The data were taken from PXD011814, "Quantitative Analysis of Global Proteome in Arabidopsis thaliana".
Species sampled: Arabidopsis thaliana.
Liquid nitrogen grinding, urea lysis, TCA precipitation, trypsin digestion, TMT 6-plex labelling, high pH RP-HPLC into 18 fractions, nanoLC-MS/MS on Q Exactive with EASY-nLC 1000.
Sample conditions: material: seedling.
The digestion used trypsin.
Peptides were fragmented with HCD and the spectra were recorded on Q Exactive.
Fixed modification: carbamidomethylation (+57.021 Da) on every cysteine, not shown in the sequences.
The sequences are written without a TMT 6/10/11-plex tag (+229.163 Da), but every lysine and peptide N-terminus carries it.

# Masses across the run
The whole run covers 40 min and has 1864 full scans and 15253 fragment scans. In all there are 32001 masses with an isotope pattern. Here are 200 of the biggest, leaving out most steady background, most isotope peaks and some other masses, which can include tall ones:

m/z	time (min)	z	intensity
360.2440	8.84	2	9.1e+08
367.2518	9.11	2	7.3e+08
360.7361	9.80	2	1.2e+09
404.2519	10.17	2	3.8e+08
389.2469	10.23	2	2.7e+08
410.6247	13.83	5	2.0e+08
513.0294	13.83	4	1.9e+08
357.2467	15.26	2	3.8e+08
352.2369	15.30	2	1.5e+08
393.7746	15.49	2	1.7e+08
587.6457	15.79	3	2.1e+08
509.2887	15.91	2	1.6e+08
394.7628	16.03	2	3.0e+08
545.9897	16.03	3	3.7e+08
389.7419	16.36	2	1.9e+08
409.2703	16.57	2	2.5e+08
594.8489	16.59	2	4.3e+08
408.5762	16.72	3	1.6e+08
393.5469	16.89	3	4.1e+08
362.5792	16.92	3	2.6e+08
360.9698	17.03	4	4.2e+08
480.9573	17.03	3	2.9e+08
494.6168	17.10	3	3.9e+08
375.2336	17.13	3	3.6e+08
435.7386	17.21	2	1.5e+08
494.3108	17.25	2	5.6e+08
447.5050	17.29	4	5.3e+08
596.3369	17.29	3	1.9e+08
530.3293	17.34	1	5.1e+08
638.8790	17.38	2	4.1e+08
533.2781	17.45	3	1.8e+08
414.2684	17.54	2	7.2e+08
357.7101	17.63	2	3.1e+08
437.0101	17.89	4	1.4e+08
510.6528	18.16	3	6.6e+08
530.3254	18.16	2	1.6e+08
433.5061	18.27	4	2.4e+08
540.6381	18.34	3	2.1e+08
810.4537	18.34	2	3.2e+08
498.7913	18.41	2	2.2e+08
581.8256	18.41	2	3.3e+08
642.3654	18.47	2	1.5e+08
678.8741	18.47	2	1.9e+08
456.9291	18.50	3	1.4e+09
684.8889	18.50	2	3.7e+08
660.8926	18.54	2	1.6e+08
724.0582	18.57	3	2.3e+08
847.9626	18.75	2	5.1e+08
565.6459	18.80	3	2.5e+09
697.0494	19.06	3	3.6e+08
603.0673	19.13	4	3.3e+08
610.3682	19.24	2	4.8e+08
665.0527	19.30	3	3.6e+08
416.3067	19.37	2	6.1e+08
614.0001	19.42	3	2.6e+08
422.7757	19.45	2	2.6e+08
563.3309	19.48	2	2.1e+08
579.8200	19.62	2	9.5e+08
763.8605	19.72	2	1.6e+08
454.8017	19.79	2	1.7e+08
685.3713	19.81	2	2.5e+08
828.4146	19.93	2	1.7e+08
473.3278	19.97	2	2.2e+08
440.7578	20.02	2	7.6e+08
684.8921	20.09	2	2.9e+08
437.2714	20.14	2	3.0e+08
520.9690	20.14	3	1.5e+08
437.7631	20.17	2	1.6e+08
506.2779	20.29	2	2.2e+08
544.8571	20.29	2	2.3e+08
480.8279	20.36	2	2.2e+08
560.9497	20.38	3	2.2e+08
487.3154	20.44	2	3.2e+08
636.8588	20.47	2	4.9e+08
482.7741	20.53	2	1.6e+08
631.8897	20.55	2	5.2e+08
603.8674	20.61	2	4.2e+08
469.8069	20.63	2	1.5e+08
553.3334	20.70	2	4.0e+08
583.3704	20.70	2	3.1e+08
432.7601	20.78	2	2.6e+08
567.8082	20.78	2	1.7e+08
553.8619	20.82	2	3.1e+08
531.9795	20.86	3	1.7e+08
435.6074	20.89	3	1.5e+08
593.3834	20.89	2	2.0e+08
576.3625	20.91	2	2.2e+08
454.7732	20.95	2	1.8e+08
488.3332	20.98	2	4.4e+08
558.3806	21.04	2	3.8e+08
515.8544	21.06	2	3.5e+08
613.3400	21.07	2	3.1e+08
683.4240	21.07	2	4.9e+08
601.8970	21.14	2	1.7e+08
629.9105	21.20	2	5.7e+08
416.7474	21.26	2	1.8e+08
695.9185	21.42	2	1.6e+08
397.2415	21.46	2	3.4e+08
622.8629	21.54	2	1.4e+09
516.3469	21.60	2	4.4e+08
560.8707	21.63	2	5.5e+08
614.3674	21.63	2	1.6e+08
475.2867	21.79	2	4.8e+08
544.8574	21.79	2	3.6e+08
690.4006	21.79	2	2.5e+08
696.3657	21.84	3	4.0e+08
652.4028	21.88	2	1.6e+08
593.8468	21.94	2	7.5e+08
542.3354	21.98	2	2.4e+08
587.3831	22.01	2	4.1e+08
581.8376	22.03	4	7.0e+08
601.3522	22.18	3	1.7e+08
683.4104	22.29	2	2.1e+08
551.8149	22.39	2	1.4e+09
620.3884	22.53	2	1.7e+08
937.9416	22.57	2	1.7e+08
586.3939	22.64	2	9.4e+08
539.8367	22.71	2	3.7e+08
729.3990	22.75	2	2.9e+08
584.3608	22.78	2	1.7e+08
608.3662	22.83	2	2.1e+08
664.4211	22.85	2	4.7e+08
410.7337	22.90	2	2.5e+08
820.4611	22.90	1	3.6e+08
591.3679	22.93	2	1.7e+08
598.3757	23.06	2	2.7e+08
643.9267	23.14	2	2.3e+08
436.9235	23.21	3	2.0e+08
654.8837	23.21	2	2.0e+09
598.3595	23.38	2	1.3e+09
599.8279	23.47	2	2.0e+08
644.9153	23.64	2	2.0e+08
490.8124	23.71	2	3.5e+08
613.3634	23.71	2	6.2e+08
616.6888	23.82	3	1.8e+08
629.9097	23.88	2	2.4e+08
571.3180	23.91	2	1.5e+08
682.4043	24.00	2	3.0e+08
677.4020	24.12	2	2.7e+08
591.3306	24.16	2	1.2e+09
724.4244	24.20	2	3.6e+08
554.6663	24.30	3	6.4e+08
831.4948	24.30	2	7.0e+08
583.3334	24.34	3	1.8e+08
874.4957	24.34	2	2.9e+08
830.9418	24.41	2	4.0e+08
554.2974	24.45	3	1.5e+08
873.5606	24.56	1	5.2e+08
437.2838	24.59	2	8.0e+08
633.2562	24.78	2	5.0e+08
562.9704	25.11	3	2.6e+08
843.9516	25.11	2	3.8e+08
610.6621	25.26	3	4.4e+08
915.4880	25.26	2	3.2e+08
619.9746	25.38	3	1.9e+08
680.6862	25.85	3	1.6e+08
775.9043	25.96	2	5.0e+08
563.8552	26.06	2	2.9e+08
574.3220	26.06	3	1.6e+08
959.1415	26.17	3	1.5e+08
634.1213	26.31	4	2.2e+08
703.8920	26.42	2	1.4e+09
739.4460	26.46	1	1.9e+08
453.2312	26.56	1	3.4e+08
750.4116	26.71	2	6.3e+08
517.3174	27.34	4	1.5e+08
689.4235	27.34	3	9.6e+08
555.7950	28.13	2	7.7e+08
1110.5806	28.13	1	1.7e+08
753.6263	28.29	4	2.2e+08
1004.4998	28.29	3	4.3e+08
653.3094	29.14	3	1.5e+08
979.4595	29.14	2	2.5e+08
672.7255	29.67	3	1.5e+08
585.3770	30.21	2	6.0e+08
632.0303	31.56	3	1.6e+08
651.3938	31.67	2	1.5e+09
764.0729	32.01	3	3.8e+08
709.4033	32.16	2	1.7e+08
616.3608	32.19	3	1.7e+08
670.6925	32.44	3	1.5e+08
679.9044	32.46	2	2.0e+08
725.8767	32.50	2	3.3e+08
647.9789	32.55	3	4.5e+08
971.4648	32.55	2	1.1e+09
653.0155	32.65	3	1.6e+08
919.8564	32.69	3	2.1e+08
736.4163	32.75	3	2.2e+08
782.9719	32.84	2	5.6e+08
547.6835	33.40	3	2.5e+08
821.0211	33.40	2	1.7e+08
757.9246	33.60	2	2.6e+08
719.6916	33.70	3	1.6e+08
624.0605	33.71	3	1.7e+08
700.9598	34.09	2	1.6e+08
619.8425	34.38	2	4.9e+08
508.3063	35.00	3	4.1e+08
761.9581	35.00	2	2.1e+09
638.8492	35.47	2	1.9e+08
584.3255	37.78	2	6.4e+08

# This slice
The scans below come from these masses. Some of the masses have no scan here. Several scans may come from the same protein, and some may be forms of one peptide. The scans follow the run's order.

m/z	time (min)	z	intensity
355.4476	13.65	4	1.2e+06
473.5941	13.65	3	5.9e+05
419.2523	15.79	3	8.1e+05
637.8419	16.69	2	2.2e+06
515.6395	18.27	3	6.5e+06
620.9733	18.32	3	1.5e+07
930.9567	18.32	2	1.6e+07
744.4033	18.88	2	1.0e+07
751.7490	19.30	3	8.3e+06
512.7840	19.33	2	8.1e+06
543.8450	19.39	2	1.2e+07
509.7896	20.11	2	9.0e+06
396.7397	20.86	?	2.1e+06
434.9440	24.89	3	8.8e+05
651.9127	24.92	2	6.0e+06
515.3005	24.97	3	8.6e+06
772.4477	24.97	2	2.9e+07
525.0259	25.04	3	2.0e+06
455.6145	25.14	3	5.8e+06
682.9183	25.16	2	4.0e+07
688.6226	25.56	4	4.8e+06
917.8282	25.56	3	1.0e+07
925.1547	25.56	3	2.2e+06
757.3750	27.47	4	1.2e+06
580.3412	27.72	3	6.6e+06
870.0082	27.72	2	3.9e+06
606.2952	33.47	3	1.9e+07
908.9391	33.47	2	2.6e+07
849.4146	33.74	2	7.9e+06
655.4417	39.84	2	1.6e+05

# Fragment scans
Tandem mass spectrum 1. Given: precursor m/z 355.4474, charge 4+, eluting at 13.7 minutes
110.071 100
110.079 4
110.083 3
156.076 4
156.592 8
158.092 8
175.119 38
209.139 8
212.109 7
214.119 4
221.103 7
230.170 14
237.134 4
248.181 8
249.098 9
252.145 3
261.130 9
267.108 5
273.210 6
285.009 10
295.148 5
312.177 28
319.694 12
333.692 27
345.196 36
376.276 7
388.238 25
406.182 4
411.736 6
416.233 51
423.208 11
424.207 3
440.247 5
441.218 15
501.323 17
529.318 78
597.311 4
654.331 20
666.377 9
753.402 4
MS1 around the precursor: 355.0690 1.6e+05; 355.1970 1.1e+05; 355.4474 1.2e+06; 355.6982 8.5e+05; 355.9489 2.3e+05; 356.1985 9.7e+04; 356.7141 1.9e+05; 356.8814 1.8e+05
Top hit: DALHVGGVEHR
Posterior probability: 99%
Protein: Probable glucan 1,3-alpha-glucosidase (PSL5, Q9FN05)
Fragment ions: 175.119 -> y1+ | 312.177 -> y2+ | 156.592 -> y2++ | 441.218 -> y3+ | 597.311 -> y5+ | 654.331 -> y6+ | 753.402 -> y7+ | 345.196 -> b1+ | 416.233 -> b2+ | 529.318 -> b3+ | 666.377 -> b4+ | 333.692 -> b4++ | 411.736 -> b6++ | 440.247 -> b7++ | 158.092 -> y1-NH3+ | 295.148 -> y2-NH3+ | 423.208 -> y3-H2O+ | 212.109 -> y3-H2O++ | 388.238 -> a2+ | 501.323 -> a3+ | 209.139 -> internal HV-CO | 214.119 -> internal VGG | 237.134 -> internal HV | 249.098 -> internal EH-H2O | 267.108 -> internal EH | 110.071 -> Imm-H | 230.170 -> tag ion

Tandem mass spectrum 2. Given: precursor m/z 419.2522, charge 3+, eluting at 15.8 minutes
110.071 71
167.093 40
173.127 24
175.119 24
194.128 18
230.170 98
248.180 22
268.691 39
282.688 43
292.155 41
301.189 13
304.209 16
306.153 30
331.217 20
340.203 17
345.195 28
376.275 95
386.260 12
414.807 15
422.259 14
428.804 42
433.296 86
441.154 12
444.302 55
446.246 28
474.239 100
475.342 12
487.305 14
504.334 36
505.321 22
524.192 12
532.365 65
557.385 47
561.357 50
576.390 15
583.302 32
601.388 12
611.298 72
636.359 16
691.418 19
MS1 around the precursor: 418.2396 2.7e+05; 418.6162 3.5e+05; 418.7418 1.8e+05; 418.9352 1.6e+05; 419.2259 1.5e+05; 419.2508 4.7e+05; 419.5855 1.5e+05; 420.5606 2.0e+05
Top hit: DEHLVGK
Posterior probability: 85%
Other possibilities: something else 15%
Protein: WUSCHEL-related homeobox 13 (WOX13, O81788)
Fragment ions: 376.275 -> y1+ | 433.296 -> y2+ | 532.365 -> y3+ | 345.195 -> b1+ | 474.239 -> b2+ | 611.298 -> b3+ | 306.153 -> b3++ | 446.246 -> a2+ | 583.302 -> a3+ | 110.071 -> Imm-H | 230.170 -> tag ion

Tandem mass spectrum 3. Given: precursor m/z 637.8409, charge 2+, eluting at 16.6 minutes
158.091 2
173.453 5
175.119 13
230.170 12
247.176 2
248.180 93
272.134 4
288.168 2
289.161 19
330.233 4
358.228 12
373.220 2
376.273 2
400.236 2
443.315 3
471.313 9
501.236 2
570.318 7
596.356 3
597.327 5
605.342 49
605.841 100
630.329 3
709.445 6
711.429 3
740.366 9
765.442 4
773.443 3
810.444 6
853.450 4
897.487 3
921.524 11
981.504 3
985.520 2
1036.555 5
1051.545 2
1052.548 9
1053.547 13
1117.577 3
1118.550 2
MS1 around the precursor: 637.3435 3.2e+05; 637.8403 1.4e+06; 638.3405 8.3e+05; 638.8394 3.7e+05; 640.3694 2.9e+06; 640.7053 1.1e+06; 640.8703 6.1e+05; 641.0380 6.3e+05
Top hit: QLPM[Oxidation]NVGDR
Posterior probability: 80%
Other possibilities: M[Oxidation]SPVLPDNR selected as M+1 10%; something else 10%
Another sequence also explains some of the peaks.
Protein: Glycosyl hydrolase family protein (BGLC1, A0A1P8BG25), if the peptide is right
Fragment ions, assuming the first: 175.119 -> y1+ | 358.228 -> b1+ | 471.313 -> b2+ | 985.520 -> b7+ | 158.091 -> y1-NH3+ | 272.134 -> y2-H2O+ | 740.366 -> y7-CH4SO+ | 853.450 -> y8-CH4SO+ | 765.442 -> b5-CH4SO+ | 330.233 -> a1+ | 443.315 -> a2+ | 605.841 -> precursor-CH4SO++ | 230.170 -> tag ion

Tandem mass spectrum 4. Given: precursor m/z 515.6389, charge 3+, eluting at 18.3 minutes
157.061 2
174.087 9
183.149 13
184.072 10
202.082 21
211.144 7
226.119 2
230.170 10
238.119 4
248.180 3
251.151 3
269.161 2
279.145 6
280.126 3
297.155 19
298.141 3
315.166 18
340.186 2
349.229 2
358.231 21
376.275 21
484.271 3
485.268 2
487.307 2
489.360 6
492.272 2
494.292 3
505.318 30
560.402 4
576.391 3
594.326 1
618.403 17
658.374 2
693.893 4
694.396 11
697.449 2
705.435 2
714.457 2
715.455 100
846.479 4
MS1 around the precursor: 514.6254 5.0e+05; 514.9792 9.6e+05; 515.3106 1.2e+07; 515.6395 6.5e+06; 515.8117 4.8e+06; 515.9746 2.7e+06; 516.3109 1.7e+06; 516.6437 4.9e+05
Top hit: DRPIEESLK
Posterior probability: 90%
Protein: Glutamine--tRNA ligase, cytoplasmic (OVA9, Q8W4F3)
Fragment ions: 376.275 -> y1+ | 489.360 -> y2+ | 576.391 -> y3+ | 705.435 -> y4+ | 251.151 -> b2++ | 485.268 -> b6++ | 484.271 -> b2-NH3+ | 230.170 -> tag ion

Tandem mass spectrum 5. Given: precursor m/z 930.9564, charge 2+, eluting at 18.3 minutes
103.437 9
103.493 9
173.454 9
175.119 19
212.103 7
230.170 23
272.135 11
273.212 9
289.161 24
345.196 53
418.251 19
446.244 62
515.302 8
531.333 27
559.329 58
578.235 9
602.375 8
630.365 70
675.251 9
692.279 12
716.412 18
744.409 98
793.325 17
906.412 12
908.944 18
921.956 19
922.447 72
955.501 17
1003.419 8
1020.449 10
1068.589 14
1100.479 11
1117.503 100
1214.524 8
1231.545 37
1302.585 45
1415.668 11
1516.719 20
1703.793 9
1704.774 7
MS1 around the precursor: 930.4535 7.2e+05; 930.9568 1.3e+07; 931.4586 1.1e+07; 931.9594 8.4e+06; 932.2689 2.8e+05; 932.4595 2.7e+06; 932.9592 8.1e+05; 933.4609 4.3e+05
Top hit: DTIANPNLTNCENR
Posterior probability: 99%
Protein: Peptidyl-prolyl cis-trans isomerase CYP26-2, chloroplastic (CYP26-2, F4HTT6)
Fragment ions: 175.119 -> y1+ | 289.161 -> y2+ | 578.235 -> y4+ | 692.279 -> y5+ | 793.325 -> y6+ | 906.412 -> y7+ | 1020.449 -> y8+ | 1117.503 -> y9+ | 1231.545 -> y10+ | 1302.585 -> y11+ | 1415.668 -> y12+ | 1516.719 -> y13+ | 345.196 -> b1+ | 446.244 -> b2+ | 559.329 -> b3+ | 630.365 -> b4+ | 744.409 -> b5+ | 955.501 -> b7+ | 1068.589 -> b8+ | 272.135 -> y2-NH3+ | 675.251 -> y5-NH3+ | 1003.419 -> y8-NH3+ | 1100.479 -> y9-NH3+ | 1214.524 -> y10-NH3+ | 418.251 -> a2+ | 531.333 -> a3+ | 602.375 -> a4+ | 716.412 -> a5+ | 921.956 -> precursor-H2O++ | 922.447 -> precursor-NH3++ | 212.103 -> internal NP | 230.170 -> tag ion

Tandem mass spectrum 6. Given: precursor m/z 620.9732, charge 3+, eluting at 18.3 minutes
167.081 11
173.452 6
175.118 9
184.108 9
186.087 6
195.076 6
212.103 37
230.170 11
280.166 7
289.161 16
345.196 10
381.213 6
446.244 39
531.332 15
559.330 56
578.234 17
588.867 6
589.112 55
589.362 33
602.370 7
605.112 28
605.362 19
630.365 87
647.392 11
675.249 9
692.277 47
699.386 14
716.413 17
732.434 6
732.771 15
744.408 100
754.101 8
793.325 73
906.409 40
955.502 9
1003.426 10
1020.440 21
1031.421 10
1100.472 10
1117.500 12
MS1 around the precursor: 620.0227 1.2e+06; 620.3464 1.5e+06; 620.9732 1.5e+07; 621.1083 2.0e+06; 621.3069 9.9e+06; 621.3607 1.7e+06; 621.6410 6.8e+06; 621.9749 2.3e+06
Same neutral mass as scan 5, in a different charge state and at about the same time. Shared peaks include that scan's b7+, y1+, y2+, y4+, y5+, y6+, y7+ and y9+.
Top hit: DTIANPNLTNCENR
Posterior probability: 99%
Protein: Peptidyl-prolyl cis-trans isomerase CYP26-2, chloroplastic (CYP26-2, F4HTT6)
Fragment ions: 175.118 -> y1+ | 289.161 -> y2+ | 578.234 -> y4+ | 692.277 -> y5+ | 793.325 -> y6+ | 906.409 -> y7+ | 1117.500 -> y9+ | 345.196 -> b1+ | 446.244 -> b2+ | 559.330 -> b3+ | 630.365 -> b4+ | 744.408 -> b5+ | 955.502 -> b7+ | 675.249 -> y5-NH3+ | 1003.426 -> y8-NH3+ | 1100.472 -> y9-NH3+ | 531.332 -> a3+ | 602.370 -> a4+ | 716.413 -> a5+ | 184.108 -> internal NP-CO | 186.087 -> internal AN | 212.103 -> internal NP | 230.170 -> tag ion

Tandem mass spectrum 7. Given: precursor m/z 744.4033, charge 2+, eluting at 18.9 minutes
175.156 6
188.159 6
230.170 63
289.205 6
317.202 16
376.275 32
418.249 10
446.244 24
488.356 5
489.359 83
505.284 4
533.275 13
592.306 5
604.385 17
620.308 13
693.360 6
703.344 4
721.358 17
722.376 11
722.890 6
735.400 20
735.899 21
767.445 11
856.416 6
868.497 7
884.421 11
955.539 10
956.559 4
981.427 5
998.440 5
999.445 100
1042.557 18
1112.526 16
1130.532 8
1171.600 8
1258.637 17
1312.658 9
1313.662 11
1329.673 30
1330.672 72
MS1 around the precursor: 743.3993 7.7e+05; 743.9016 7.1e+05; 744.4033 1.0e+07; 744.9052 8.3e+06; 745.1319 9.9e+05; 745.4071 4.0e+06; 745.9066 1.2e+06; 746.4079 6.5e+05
Top hit: SESSTYDLK
Posterior probability: 99%
Protein: Probable plastid-lipid-associated protein 12, chloroplastic (PAP12, Q8LAP6)
Fragment ions: 376.275 -> y1+ | 489.359 -> y2+ | 604.385 -> y3+ | 767.445 -> y4+ | 868.497 -> y5+ | 1042.557 -> y7+ | 1171.600 -> y8+ | 317.202 -> b1+ | 446.244 -> b2+ | 533.275 -> b3+ | 620.308 -> b4+ | 721.358 -> b5+ | 884.421 -> b6+ | 999.445 -> b7+ | 1112.526 -> b8+ | 703.344 -> b5-H2O+ | 981.427 -> b7-H2O+ | 289.205 -> a1+ | 418.249 -> a2+ | 505.284 -> a3+ | 693.360 -> a5+ | 735.400 -> precursor-H2O++ | 230.170 -> tag ion | 735.899 -> precursor-H2O++ iso1

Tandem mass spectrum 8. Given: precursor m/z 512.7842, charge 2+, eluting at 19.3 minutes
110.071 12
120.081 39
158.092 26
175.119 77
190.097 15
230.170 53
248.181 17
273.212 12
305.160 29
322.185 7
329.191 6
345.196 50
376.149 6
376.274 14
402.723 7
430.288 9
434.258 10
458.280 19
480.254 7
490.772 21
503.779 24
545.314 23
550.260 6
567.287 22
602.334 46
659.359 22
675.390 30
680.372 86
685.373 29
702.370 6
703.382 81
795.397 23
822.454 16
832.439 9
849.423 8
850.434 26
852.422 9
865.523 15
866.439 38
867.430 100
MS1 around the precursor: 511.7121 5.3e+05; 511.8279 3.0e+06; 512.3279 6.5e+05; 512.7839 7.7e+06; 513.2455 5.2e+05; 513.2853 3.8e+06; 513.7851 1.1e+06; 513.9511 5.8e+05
Top hit: DISGTFR
Posterior probability: 99%
Protein: SNF1-related protein kinase regulatory subunit gamma-1 (KING1, Q8LBB2)
Fragment ions: 175.119 -> y1+ | 322.185 -> y2+ | 480.254 -> y4+ | 567.287 -> y5+ | 680.372 -> y6+ | 345.196 -> b1+ | 458.280 -> b2+ | 545.314 -> b3+ | 602.334 -> b4+ | 703.382 -> b5+ | 158.092 -> y1-NH3+ | 305.160 -> y2-NH3+ | 550.260 -> y5-NH3+ | 685.373 -> b5-H2O+ | 832.439 -> b6-H2O+ | 430.288 -> a2+ | 675.390 -> a5+ | 503.779 -> precursor-H2O++ | 120.081 -> Imm-F | 230.170 -> tag ion

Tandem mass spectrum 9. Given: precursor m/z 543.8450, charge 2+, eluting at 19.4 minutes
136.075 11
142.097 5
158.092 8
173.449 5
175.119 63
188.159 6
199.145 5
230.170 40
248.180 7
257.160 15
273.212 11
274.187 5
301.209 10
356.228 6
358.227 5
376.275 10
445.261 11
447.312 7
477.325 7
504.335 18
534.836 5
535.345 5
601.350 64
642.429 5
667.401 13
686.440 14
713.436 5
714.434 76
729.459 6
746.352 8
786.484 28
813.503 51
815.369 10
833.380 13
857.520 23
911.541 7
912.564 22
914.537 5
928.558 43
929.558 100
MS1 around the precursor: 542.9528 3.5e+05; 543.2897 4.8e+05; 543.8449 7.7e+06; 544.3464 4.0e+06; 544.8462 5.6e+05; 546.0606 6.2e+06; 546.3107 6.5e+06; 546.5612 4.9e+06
Top hit: AGSVGIVVR
Posterior probability: 99%
Protein: Peptidyl-prolyl cis-trans isomerase CYP26-2, chloroplastic (CYP26-2, F4HTT6)
Fragment ions: 175.119 -> y1+ | 274.187 -> y2+ | 642.429 -> y6+ | 729.459 -> y7+ | 786.484 -> y8+ | 301.209 -> b1+ | 358.227 -> b2+ | 445.261 -> b3+ | 601.350 -> b5+ | 714.434 -> b6+ | 813.503 -> b7+ | 912.564 -> b8+ | 158.092 -> y1-NH3+ | 257.160 -> y2-NH3+ | 356.228 -> y3-NH3+ | 273.212 -> a1+ | 686.440 -> a6+ | 534.836 -> precursor-H2O++ | 199.145 -> internal VV | 230.170 -> tag ion

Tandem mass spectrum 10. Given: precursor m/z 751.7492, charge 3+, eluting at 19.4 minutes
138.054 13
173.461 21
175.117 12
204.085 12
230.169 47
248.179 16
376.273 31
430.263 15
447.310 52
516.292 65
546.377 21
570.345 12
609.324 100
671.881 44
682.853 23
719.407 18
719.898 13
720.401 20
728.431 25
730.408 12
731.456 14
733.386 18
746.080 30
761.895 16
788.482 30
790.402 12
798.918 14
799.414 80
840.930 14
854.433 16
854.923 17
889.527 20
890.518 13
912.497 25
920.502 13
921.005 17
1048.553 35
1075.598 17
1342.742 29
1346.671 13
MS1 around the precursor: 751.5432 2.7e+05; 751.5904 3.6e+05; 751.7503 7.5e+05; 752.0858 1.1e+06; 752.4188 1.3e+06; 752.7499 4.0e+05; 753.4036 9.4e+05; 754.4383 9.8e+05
Top hit: EKAEDADFTGGQVAK
Posterior probability: 99%
Protein: Expressed protein (At2g34310, O80780)
Fragment ions: 376.273 -> y1+ | 447.310 -> y2+ | 546.377 -> y3+ | 731.456 -> y5+ | 788.482 -> y6+ | 889.527 -> y7+ | 516.292 -> b5++ | 609.324 -> b7++ | 682.853 -> b8++ | 733.386 -> b9++ | 761.895 -> b10++ | 790.402 -> b11++ | 854.433 -> b12++ | 746.080 -> precursor-NH3+++ | 230.169 -> tag ion

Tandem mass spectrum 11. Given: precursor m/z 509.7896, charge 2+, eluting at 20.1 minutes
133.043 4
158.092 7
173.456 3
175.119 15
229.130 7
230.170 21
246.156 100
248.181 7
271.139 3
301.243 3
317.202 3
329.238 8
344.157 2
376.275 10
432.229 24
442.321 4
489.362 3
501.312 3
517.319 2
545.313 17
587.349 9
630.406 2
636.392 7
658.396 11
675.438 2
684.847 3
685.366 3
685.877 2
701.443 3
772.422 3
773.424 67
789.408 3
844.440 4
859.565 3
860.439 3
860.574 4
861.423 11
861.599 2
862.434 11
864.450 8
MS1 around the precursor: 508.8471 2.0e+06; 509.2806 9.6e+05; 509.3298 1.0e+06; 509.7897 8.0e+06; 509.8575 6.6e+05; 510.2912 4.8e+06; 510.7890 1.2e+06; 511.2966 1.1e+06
Top hit: SDLLDAR
Posterior probability: 90%
Other possibilities: SDIIDAR 10%
These differ only by I and L, which have the same mass.
Protein: Ras-related protein RABF2b (RABF2B, Q9SN68) (or a close relative)
Fragment ions, assuming the first: 175.119 -> y1+ | 246.156 -> y2+ | 587.349 -> y5+ | 317.202 -> b1+ | 432.229 -> b2+ | 545.313 -> b3+ | 658.396 -> b4+ | 773.424 -> b5+ | 158.092 -> y1-NH3+ | 229.130 -> y2-NH3+ | 344.157 -> y3-NH3+ | 517.319 -> a3+ | 630.406 -> a4+ | 230.170 -> tag ion

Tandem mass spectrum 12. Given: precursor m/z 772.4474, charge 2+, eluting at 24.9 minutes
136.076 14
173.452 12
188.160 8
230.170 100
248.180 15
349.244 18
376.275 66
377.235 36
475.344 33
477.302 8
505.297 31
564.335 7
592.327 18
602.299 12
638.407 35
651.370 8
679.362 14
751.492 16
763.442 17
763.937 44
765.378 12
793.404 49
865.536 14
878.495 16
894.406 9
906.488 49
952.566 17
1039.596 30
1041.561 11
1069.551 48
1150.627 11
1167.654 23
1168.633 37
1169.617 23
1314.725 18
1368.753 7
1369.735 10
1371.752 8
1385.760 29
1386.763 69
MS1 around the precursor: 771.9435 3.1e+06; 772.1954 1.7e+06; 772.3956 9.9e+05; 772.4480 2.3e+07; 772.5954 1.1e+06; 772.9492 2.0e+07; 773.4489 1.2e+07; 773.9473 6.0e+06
Top hit: FQSSNLYVK
Posterior probability: 99%
Protein: Polyadenylate-binding protein 2 (PAB2, P42731)
Fragment ions: 376.275 -> y1+ | 475.344 -> y2+ | 638.407 -> y3+ | 751.492 -> y4+ | 865.536 -> y5+ | 952.566 -> y6+ | 1039.596 -> y7+ | 1167.654 -> y8+ | 377.235 -> b1+ | 505.297 -> b2+ | 592.327 -> b3+ | 679.362 -> b4+ | 793.404 -> b5+ | 906.488 -> b6+ | 1069.551 -> b7+ | 349.244 -> a1+ | 477.302 -> a2+ | 564.335 -> a3+ | 651.370 -> a4+ | 878.495 -> a6+ | 1041.561 -> a7+ | 763.442 -> precursor-H2O++ | 763.937 -> precursor-NH3++ | 136.076 -> Imm-Y | 230.170 -> tag ion

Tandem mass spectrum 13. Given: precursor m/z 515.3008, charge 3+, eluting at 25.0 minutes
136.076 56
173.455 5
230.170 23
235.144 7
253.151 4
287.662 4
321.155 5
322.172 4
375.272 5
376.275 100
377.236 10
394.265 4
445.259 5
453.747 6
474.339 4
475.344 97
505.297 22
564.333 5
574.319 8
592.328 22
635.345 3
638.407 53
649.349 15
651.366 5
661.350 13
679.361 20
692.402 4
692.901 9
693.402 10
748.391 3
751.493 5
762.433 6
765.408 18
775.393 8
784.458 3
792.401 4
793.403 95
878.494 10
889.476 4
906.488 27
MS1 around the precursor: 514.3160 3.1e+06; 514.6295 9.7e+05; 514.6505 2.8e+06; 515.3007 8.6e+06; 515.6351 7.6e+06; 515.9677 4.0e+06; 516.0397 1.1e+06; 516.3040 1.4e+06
Same neutral mass as scan 12, at another charge and at about the same time. Recurring here: scan 12's b3+, b4+, b5+, b6+, y1+, y2+, y3+ and y4+.
Top hit: FQSSNLYVK
Posterior probability: 99%
Protein: Polyadenylate-binding protein 2 (PAB2, P42731)
Fragment ions: 376.275 -> y1+ | 475.344 -> y2+ | 638.407 -> y3+ | 751.493 -> y4+ | 377.236 -> b1+ | 505.297 -> b2+ | 592.328 -> b3+ | 679.361 -> b4+ | 793.403 -> b5+ | 906.488 -> b6+ | 574.319 -> b3-H2O+ | 661.350 -> b4-H2O+ | 775.393 -> b5-H2O+ | 564.333 -> a3+ | 651.366 -> a4+ | 765.408 -> a5+ | 878.494 -> a6+ | 136.076 -> Imm-Y | 230.170 -> tag ion

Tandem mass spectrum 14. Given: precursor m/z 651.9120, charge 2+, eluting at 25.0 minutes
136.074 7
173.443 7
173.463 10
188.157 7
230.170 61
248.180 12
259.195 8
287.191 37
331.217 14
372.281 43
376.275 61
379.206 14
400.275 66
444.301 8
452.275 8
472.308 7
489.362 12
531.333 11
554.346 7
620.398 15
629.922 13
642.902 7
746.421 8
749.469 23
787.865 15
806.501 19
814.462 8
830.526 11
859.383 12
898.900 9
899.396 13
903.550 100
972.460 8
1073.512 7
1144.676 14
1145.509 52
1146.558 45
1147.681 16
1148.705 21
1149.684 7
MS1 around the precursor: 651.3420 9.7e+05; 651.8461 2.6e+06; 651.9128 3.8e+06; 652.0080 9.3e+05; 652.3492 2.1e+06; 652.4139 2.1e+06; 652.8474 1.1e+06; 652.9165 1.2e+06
Top hit: GLPGPYIK
Posterior probability: 99%
Protein: Inosine triphosphate pyrophosphatase (At4g13720, Q8L968)
Fragment ions: 376.275 -> y1+ | 489.362 -> y2+ | 749.469 -> y4+ | 806.501 -> y5+ | 903.550 -> y6+ | 452.275 -> y6++ | 287.191 -> b1+ | 400.275 -> b2+ | 554.346 -> b4+ | 814.462 -> b6+ | 259.195 -> a1+ | 372.281 -> a2+ | 642.902 -> precursor-H2O++ | 136.074 -> Imm-Y | 230.170 -> tag ion

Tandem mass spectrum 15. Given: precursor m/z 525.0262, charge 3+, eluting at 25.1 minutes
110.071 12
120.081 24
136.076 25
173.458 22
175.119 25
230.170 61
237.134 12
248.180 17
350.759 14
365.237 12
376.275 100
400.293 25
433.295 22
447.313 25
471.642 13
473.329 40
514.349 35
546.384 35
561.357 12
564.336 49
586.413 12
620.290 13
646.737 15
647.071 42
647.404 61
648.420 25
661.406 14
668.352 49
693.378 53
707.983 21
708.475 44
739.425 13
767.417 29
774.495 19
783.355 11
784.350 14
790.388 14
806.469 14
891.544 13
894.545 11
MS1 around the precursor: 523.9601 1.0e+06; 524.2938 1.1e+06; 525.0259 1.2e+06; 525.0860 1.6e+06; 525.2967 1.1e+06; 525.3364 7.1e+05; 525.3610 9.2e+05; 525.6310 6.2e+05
Top hit: KLVLDGIK
Posterior probability: 99%
Protein: Copper-transporting ATPase PAA1, chloroplastic (PAA1, Q9SZC9)
Fragment ions: 376.275 -> y1+ | 546.384 -> y3+ | 661.406 -> y4+ | 774.495 -> y5+ | 350.759 -> b2++ | 400.293 -> b3++ | 514.349 -> b5++ | 230.170 -> tag ion

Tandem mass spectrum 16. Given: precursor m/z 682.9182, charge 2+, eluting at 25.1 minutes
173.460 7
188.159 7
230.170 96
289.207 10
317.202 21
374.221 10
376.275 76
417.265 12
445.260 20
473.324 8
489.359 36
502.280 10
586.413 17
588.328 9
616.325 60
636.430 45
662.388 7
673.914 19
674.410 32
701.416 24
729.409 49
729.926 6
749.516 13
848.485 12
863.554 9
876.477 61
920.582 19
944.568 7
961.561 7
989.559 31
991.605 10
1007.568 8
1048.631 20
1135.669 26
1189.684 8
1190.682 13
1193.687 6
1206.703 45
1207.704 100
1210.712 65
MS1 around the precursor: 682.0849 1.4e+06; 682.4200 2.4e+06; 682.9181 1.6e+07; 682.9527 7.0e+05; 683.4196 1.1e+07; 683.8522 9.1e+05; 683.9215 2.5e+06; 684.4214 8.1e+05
Top hit: SGAGNIFIK
Posterior probability: 99%
Protein: Polyadenylate-binding protein 2 (PAB2, P42731)
Fragment ions: 376.275 -> y1+ | 489.359 -> y2+ | 636.430 -> y3+ | 749.516 -> y4+ | 863.554 -> y5+ | 920.582 -> y6+ | 991.605 -> y7+ | 1048.631 -> y8+ | 317.202 -> b1+ | 374.221 -> b2+ | 445.260 -> b3+ | 502.280 -> b4+ | 616.325 -> b5+ | 729.409 -> b6+ | 876.477 -> b7+ | 989.559 -> b8+ | 289.207 -> a1+ | 417.265 -> a3+ | 588.328 -> a5+ | 701.416 -> a6+ | 848.485 -> a7+ | 961.561 -> a8+ | 673.914 -> precursor-H2O++ | 674.410 -> precursor-NH3++ | 230.170 -> tag ion

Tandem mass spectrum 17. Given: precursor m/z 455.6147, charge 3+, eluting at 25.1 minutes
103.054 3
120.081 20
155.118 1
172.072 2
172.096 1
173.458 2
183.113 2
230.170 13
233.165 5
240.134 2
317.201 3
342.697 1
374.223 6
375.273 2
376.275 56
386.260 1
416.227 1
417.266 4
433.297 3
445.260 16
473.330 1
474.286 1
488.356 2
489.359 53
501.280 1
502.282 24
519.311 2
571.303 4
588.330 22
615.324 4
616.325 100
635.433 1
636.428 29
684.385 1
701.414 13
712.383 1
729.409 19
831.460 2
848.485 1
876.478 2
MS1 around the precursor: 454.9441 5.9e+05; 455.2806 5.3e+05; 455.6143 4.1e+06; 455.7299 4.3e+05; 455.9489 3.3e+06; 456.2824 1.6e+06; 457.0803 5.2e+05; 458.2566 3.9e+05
The same neutral mass as scan 16, in a different charge state and at about the same time. The peaks in common include that scan's b3+, b4+, b5+, b6+, b7+, y1+, y2+ and y3+.
Top hit: SGAGNIFIK
Posterior probability: 99%
Protein: Polyadenylate-binding protein 2 (PAB2, P42731)
Fragment ions: 376.275 -> y1+ | 489.359 -> y2+ | 636.428 -> y3+ | 317.201 -> b1+ | 374.223 -> b2+ | 445.260 -> b3+ | 502.282 -> b4+ | 616.325 -> b5+ | 729.409 -> b6+ | 876.478 -> b7+ | 712.383 -> b6-NH3+ | 417.266 -> a3+ | 474.286 -> a4+ | 588.330 -> a5+ | 701.414 -> a6+ | 848.485 -> a7+ | 172.072 -> internal GN | 120.081 -> Imm-F | 230.170 -> tag ion

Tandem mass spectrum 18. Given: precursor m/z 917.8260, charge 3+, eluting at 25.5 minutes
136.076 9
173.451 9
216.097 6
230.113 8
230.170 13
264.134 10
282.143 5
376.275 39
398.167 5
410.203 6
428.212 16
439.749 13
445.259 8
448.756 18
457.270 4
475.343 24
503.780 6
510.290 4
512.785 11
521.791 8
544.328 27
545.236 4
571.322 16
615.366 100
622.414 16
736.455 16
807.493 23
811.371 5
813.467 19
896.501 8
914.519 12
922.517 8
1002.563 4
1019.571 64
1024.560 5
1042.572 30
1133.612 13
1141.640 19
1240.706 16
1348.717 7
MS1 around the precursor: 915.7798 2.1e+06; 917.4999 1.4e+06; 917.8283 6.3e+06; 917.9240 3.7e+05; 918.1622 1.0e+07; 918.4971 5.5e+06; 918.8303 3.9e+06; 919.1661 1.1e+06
Top hit: NTVAPTTQVVYSQNPDANFVK
Posterior probability: 99%
Protein: Glycosyl hydrolase family protein (BGLC1, A0A1P8BG25)
Fragment ions: 376.275 -> y1+ | 475.343 -> y2+ | 622.414 -> y3+ | 736.455 -> y4+ | 807.493 -> y5+ | 922.517 -> y6+ | 1019.571 -> y7+ | 510.290 -> y7++ | 1133.612 -> y8+ | 445.259 -> b2+ | 544.328 -> b3+ | 615.366 -> b4+ | 813.467 -> b6+ | 914.519 -> b7+ | 1042.572 -> b8+ | 1141.640 -> b9+ | 1240.706 -> b10+ | 896.501 -> b7-H2O+ | 1024.560 -> b8-H2O+ | 216.097 -> internal SQ | 230.113 -> internal TQ | 398.167 -> internal NPDA | 428.212 -> internal PTTQ | 545.236 -> internal PDANF | 136.076 -> Imm-Y | 230.170 -> tag ion

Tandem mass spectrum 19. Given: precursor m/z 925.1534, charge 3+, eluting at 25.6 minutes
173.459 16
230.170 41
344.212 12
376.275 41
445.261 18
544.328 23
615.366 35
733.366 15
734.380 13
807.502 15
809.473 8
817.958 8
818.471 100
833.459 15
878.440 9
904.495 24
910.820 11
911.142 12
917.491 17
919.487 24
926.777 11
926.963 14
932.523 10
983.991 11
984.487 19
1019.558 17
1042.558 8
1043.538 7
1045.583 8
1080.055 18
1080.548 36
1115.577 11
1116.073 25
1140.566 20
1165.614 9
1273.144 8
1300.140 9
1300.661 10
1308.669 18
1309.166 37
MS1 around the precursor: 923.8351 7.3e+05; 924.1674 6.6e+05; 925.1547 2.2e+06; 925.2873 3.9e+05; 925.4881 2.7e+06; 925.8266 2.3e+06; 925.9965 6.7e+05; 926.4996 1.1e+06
Top hit: NTVAPTTQVVYSQNPDANFVK with a sodium ion in place of a proton (+21.982 Da); the site is not settled
Posterior probability: 40%
Other possibilities: something else 60%
Protein: Glycosyl hydrolase family protein (BGLC1, A0A1P8BG25), if the peptide is right
Fragment ions: 376.275 -> y1+ | 807.502 -> y5+ | 1080.055 -> y17++ | 1115.577 -> y18++ | 344.212 -> b1+ | 445.261 -> b2+ | 544.328 -> b3+ | 615.366 -> b4+ | 1042.558 -> b8+ | 919.487 -> precursor-NH3+++ | 230.170 -> tag ion | 1080.548 -> y17++ iso1 | 1116.073 -> y18++ iso1

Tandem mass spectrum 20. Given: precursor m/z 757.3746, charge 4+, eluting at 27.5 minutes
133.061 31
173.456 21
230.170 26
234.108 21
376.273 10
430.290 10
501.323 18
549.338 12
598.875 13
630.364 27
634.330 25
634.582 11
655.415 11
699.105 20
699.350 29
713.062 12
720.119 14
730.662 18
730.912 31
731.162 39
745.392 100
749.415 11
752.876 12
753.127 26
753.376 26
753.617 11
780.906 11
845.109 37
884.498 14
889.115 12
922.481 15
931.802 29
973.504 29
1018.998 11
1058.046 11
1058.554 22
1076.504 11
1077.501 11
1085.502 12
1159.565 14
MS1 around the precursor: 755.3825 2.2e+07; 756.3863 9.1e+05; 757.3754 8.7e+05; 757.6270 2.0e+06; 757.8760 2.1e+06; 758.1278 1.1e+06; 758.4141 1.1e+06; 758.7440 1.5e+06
Top hit: VTAEDAQTYAQEN[Deamidated]GLFFM[Oxidation]ETSAK
Posterior probability: 45%
Other possibilities: VTAEDAQTYAQENGLFFM[Oxidation]ETSAK selected as M+1 5%; something else 50%
The extra dalton could be deamidation or an isotope peak.
Protein: Ras-related protein RABF2b (RABF2B, Q9SN68), if the peptide is right
Fragment ions, assuming the first: 376.273 -> y1+ | 1058.554 -> y7+ | 430.290 -> b2+ | 501.323 -> b3+ | 630.364 -> b4+ | 745.392 -> b5+ | 752.876 -> precursor-H2O++++ | 753.127 -> precursor-NH3++++ | 230.170 -> tag ion | 753.376 -> precursor-NH3++++ iso1

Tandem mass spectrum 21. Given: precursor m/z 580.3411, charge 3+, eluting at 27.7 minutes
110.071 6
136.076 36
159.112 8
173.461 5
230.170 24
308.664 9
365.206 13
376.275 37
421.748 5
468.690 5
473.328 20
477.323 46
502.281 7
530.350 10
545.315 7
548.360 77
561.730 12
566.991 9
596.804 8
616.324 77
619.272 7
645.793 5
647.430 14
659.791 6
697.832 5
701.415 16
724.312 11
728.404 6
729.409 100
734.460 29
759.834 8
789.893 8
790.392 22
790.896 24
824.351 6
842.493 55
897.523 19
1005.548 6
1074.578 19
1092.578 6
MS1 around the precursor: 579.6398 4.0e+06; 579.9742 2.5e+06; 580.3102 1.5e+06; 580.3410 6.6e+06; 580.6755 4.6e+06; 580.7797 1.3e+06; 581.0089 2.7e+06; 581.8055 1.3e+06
Top hit: NTGNLLYSVATK
Posterior probability: 99%
Protein: Glutamine--tRNA ligase, cytoplasmic (OVA9, Q8W4F3)
Fragment ions: 376.275 -> y1+ | 477.323 -> y2+ | 548.360 -> y3+ | 647.430 -> y4+ | 734.460 -> y5+ | 897.523 -> y6+ | 502.281 -> b3+ | 616.324 -> b4+ | 729.409 -> b5+ | 842.493 -> b6+ | 1005.548 -> b7+ | 1092.578 -> b8+ | 530.350 -> y3-H2O+ | 1074.578 -> b8-H2O+ | 701.415 -> a5+ | 136.076 -> Imm-Y | 230.170 -> tag ion

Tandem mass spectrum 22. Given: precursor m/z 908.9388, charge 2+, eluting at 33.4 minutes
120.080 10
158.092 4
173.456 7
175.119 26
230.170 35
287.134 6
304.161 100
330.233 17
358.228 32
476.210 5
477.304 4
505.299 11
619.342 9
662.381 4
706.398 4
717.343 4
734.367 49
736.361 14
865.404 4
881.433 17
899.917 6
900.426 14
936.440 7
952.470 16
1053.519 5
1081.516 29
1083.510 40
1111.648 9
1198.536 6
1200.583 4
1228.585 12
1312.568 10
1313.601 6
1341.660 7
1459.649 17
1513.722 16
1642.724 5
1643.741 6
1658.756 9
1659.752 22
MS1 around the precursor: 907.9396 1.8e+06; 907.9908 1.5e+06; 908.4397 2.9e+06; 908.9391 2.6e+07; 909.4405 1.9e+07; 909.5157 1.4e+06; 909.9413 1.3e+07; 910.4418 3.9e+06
Top hit: QFNDFAEFLGDER
Posterior probability: 99%
Protein: Peptidyl-prolyl cis-trans isomerase CYP28, chloroplastic (CYP28, O65220)
Fragment ions: 175.119 -> y1+ | 304.161 -> y2+ | 476.210 -> y4+ | 736.361 -> y6+ | 865.404 -> y7+ | 936.440 -> y8+ | 1083.510 -> y9+ | 1198.536 -> y10+ | 1312.568 -> y11+ | 1459.649 -> y12+ | 358.228 -> b1+ | 505.299 -> b2+ | 619.342 -> b3+ | 734.367 -> b4+ | 881.433 -> b5+ | 952.470 -> b6+ | 1081.516 -> b7+ | 1228.585 -> b8+ | 1341.660 -> b9+ | 1513.722 -> b11+ | 158.092 -> y1-NH3+ | 287.134 -> y2-NH3+ | 717.343 -> b4-NH3+ | 330.233 -> a1+ | 477.304 -> a2+ | 1053.519 -> a7+ | 1200.583 -> a8+ | 900.426 -> precursor-NH3++ | 120.080 -> Imm-F | 230.170 -> tag ion

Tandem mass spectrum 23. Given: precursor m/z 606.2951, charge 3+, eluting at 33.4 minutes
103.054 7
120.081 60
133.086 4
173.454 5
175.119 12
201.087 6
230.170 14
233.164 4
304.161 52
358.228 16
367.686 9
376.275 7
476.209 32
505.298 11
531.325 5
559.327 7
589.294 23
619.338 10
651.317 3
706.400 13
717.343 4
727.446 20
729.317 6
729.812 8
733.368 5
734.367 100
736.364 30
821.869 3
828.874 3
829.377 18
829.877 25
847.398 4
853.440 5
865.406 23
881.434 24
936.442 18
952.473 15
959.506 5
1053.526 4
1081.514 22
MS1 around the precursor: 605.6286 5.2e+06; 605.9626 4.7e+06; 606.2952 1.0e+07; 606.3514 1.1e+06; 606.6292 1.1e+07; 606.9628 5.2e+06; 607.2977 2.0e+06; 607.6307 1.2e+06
The same neutral mass as scan 22, at another charge and at about the same time. The peaks in common include that scan's b6+, b7+, y1+, y2+, y4+, y6+, y7+ and y8+.
Top hit: QFNDFAEFLGDER
Posterior probability: 99%
Protein: Peptidyl-prolyl cis-trans isomerase CYP28, chloroplastic (CYP28, O65220)
Fragment ions: 175.119 -> y1+ | 304.161 -> y2+ | 476.209 -> y4+ | 589.294 -> y5+ | 736.364 -> y6+ | 865.406 -> y7+ | 936.442 -> y8+ | 358.228 -> b1+ | 505.298 -> b2+ | 619.338 -> b3+ | 734.367 -> b4+ | 881.434 -> b5+ | 952.473 -> b6+ | 1081.514 -> b7+ | 847.398 -> y7-H2O+ | 717.343 -> b4-NH3+ | 853.440 -> a5+ | 1053.526 -> a7+ | 201.087 -> internal AE | 120.081 -> Imm-F | 230.170 -> tag ion

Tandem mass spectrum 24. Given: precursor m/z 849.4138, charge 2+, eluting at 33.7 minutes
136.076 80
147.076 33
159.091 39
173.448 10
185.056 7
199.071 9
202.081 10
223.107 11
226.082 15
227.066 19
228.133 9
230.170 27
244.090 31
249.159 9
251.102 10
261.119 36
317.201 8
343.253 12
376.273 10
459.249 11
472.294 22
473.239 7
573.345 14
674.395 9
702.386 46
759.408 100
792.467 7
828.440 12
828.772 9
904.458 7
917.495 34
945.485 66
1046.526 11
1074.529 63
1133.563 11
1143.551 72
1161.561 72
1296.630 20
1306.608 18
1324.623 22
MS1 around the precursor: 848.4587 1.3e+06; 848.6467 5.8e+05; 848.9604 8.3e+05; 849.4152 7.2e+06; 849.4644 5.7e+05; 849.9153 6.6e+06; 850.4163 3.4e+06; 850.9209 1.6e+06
Top hit: LETEGWESYLNQ
Posterior probability: 99%
Protein: phosphoribosylaminoimidazole carboxylase (At2g37690, O80937)
Fragment ions: 147.076 -> y1+ | 261.119 -> y2+ | 343.253 -> b1+ | 472.294 -> b2+ | 573.345 -> b3+ | 702.386 -> b4+ | 759.408 -> b5+ | 945.485 -> b6+ | 1074.529 -> b7+ | 1161.561 -> b8+ | 1324.623 -> b9+ | 244.090 -> y2-NH3+ | 1143.551 -> b8-H2O+ | 1306.608 -> b9-H2O+ | 674.395 -> a4+ | 917.495 -> a6+ | 1133.563 -> a8+ | 1296.630 -> a9+ | 223.107 -> internal SY-CO | 228.133 -> internal LN | 251.102 -> internal SY | 136.076 -> Imm-Y | 159.091 -> Imm-W | 230.170 -> tag ion

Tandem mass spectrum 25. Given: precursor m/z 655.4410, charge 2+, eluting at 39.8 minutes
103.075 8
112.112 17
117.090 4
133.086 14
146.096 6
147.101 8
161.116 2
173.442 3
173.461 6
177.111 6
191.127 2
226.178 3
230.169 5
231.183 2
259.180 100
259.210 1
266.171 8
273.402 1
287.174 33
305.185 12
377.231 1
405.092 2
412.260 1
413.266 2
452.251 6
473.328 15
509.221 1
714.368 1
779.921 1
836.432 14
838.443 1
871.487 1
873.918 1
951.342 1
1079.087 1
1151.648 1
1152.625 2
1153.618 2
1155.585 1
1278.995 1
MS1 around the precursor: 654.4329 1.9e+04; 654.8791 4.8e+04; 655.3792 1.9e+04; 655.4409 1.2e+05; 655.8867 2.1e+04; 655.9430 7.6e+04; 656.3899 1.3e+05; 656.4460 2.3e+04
Top hit: none found

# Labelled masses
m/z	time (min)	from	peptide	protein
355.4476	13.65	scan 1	DALHVGGVEHR	PSL5
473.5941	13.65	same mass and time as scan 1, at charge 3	DALHVGGVEHR	PSL5
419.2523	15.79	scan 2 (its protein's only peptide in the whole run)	DEHLVGK	WOX13 (rests on one peptide)
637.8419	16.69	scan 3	QLPM[Oxidation]NVGDR (uncertain)	BGLC1, if the peptide is right
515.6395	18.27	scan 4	DRPIEESLK	OVA9
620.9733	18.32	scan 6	DTIANPNLTNCENR	CYP26-2
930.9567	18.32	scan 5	DTIANPNLTNCENR	CYP26-2
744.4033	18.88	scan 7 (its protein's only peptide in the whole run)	SESSTYDLK	PAP12 (rests on one peptide)
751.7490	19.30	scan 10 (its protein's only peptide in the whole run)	EKAEDADFTGGQVAK	Expressed protein (O80780) (rests on one peptide)
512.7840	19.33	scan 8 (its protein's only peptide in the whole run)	DISGTFR	KING1 (rests on one peptide)
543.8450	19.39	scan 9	AGSVGIVVR	CYP26-2
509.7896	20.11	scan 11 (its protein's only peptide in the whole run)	SDLLDAR	RABF2B (or a close relative) (rests on one peptide)
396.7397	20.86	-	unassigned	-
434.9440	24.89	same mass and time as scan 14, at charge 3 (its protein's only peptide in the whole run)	GLPGPYIK	At4g13720 (rests on one peptide)
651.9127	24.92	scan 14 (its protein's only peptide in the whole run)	GLPGPYIK	At4g13720 (rests on one peptide)
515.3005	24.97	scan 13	FQSSNLYVK	PAB2
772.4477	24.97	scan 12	FQSSNLYVK	PAB2
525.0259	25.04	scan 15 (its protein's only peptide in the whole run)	KLVLDGIK	PAA1 (rests on one peptide)
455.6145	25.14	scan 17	SGAGNIFIK	PAB2
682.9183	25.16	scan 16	SGAGNIFIK	PAB2
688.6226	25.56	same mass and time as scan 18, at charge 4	NTVAPTTQVVYSQNPDANFVK	BGLC1
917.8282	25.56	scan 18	NTVAPTTQVVYSQNPDANFVK	BGLC1
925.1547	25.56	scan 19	NTVAPTTQVVYSQNPDANFVK with a sodium ion in place of a proton (+21.982 Da); the site is not settled (only a guess)	BGLC1, if the peptide is right
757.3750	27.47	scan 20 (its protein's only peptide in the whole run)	VTAEDAQTYAQEN[Deamidated]GLFFM[Oxidation]ETSAK (only a guess)	RABF2B, if the peptide is right (rests on one peptide)
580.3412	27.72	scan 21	NTGNLLYSVATK	OVA9
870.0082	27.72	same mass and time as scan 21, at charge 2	NTGNLLYSVATK	OVA9
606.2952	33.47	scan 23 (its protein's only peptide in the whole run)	QFNDFAEFLGDER	CYP28 (rests on one peptide)
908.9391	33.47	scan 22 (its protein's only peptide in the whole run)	QFNDFAEFLGDER	CYP28 (rests on one peptide)
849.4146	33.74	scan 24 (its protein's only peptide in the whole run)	LETEGWESYLNQ	phosphoribosylaminoimidazole carboxylase (O80937) (rests on one peptide)
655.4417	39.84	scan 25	unassigned	-

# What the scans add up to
- Scans 4 and 21: 2 peptides of Glutamine--tRNA ligase, cytoplasmic (OVA9, Q8W4F3). These scans cover residues 54-65 and 386-394 of its 795 residues.
- Scans 5, 6 and 9: 2 peptides of Peptidyl-prolyl cis-trans isomerase CYP26-2, chloroplastic (CYP26-2, F4HTT6). These scans cover residues 75-88 and 192-200 of its 317 residues.
- Scans 12, 13, 16 and 17: 2 peptides of Polyadenylate-binding protein 2 (PAB2, P42731). These scans cover residues 121-129 and 315-323 of its 629 residues.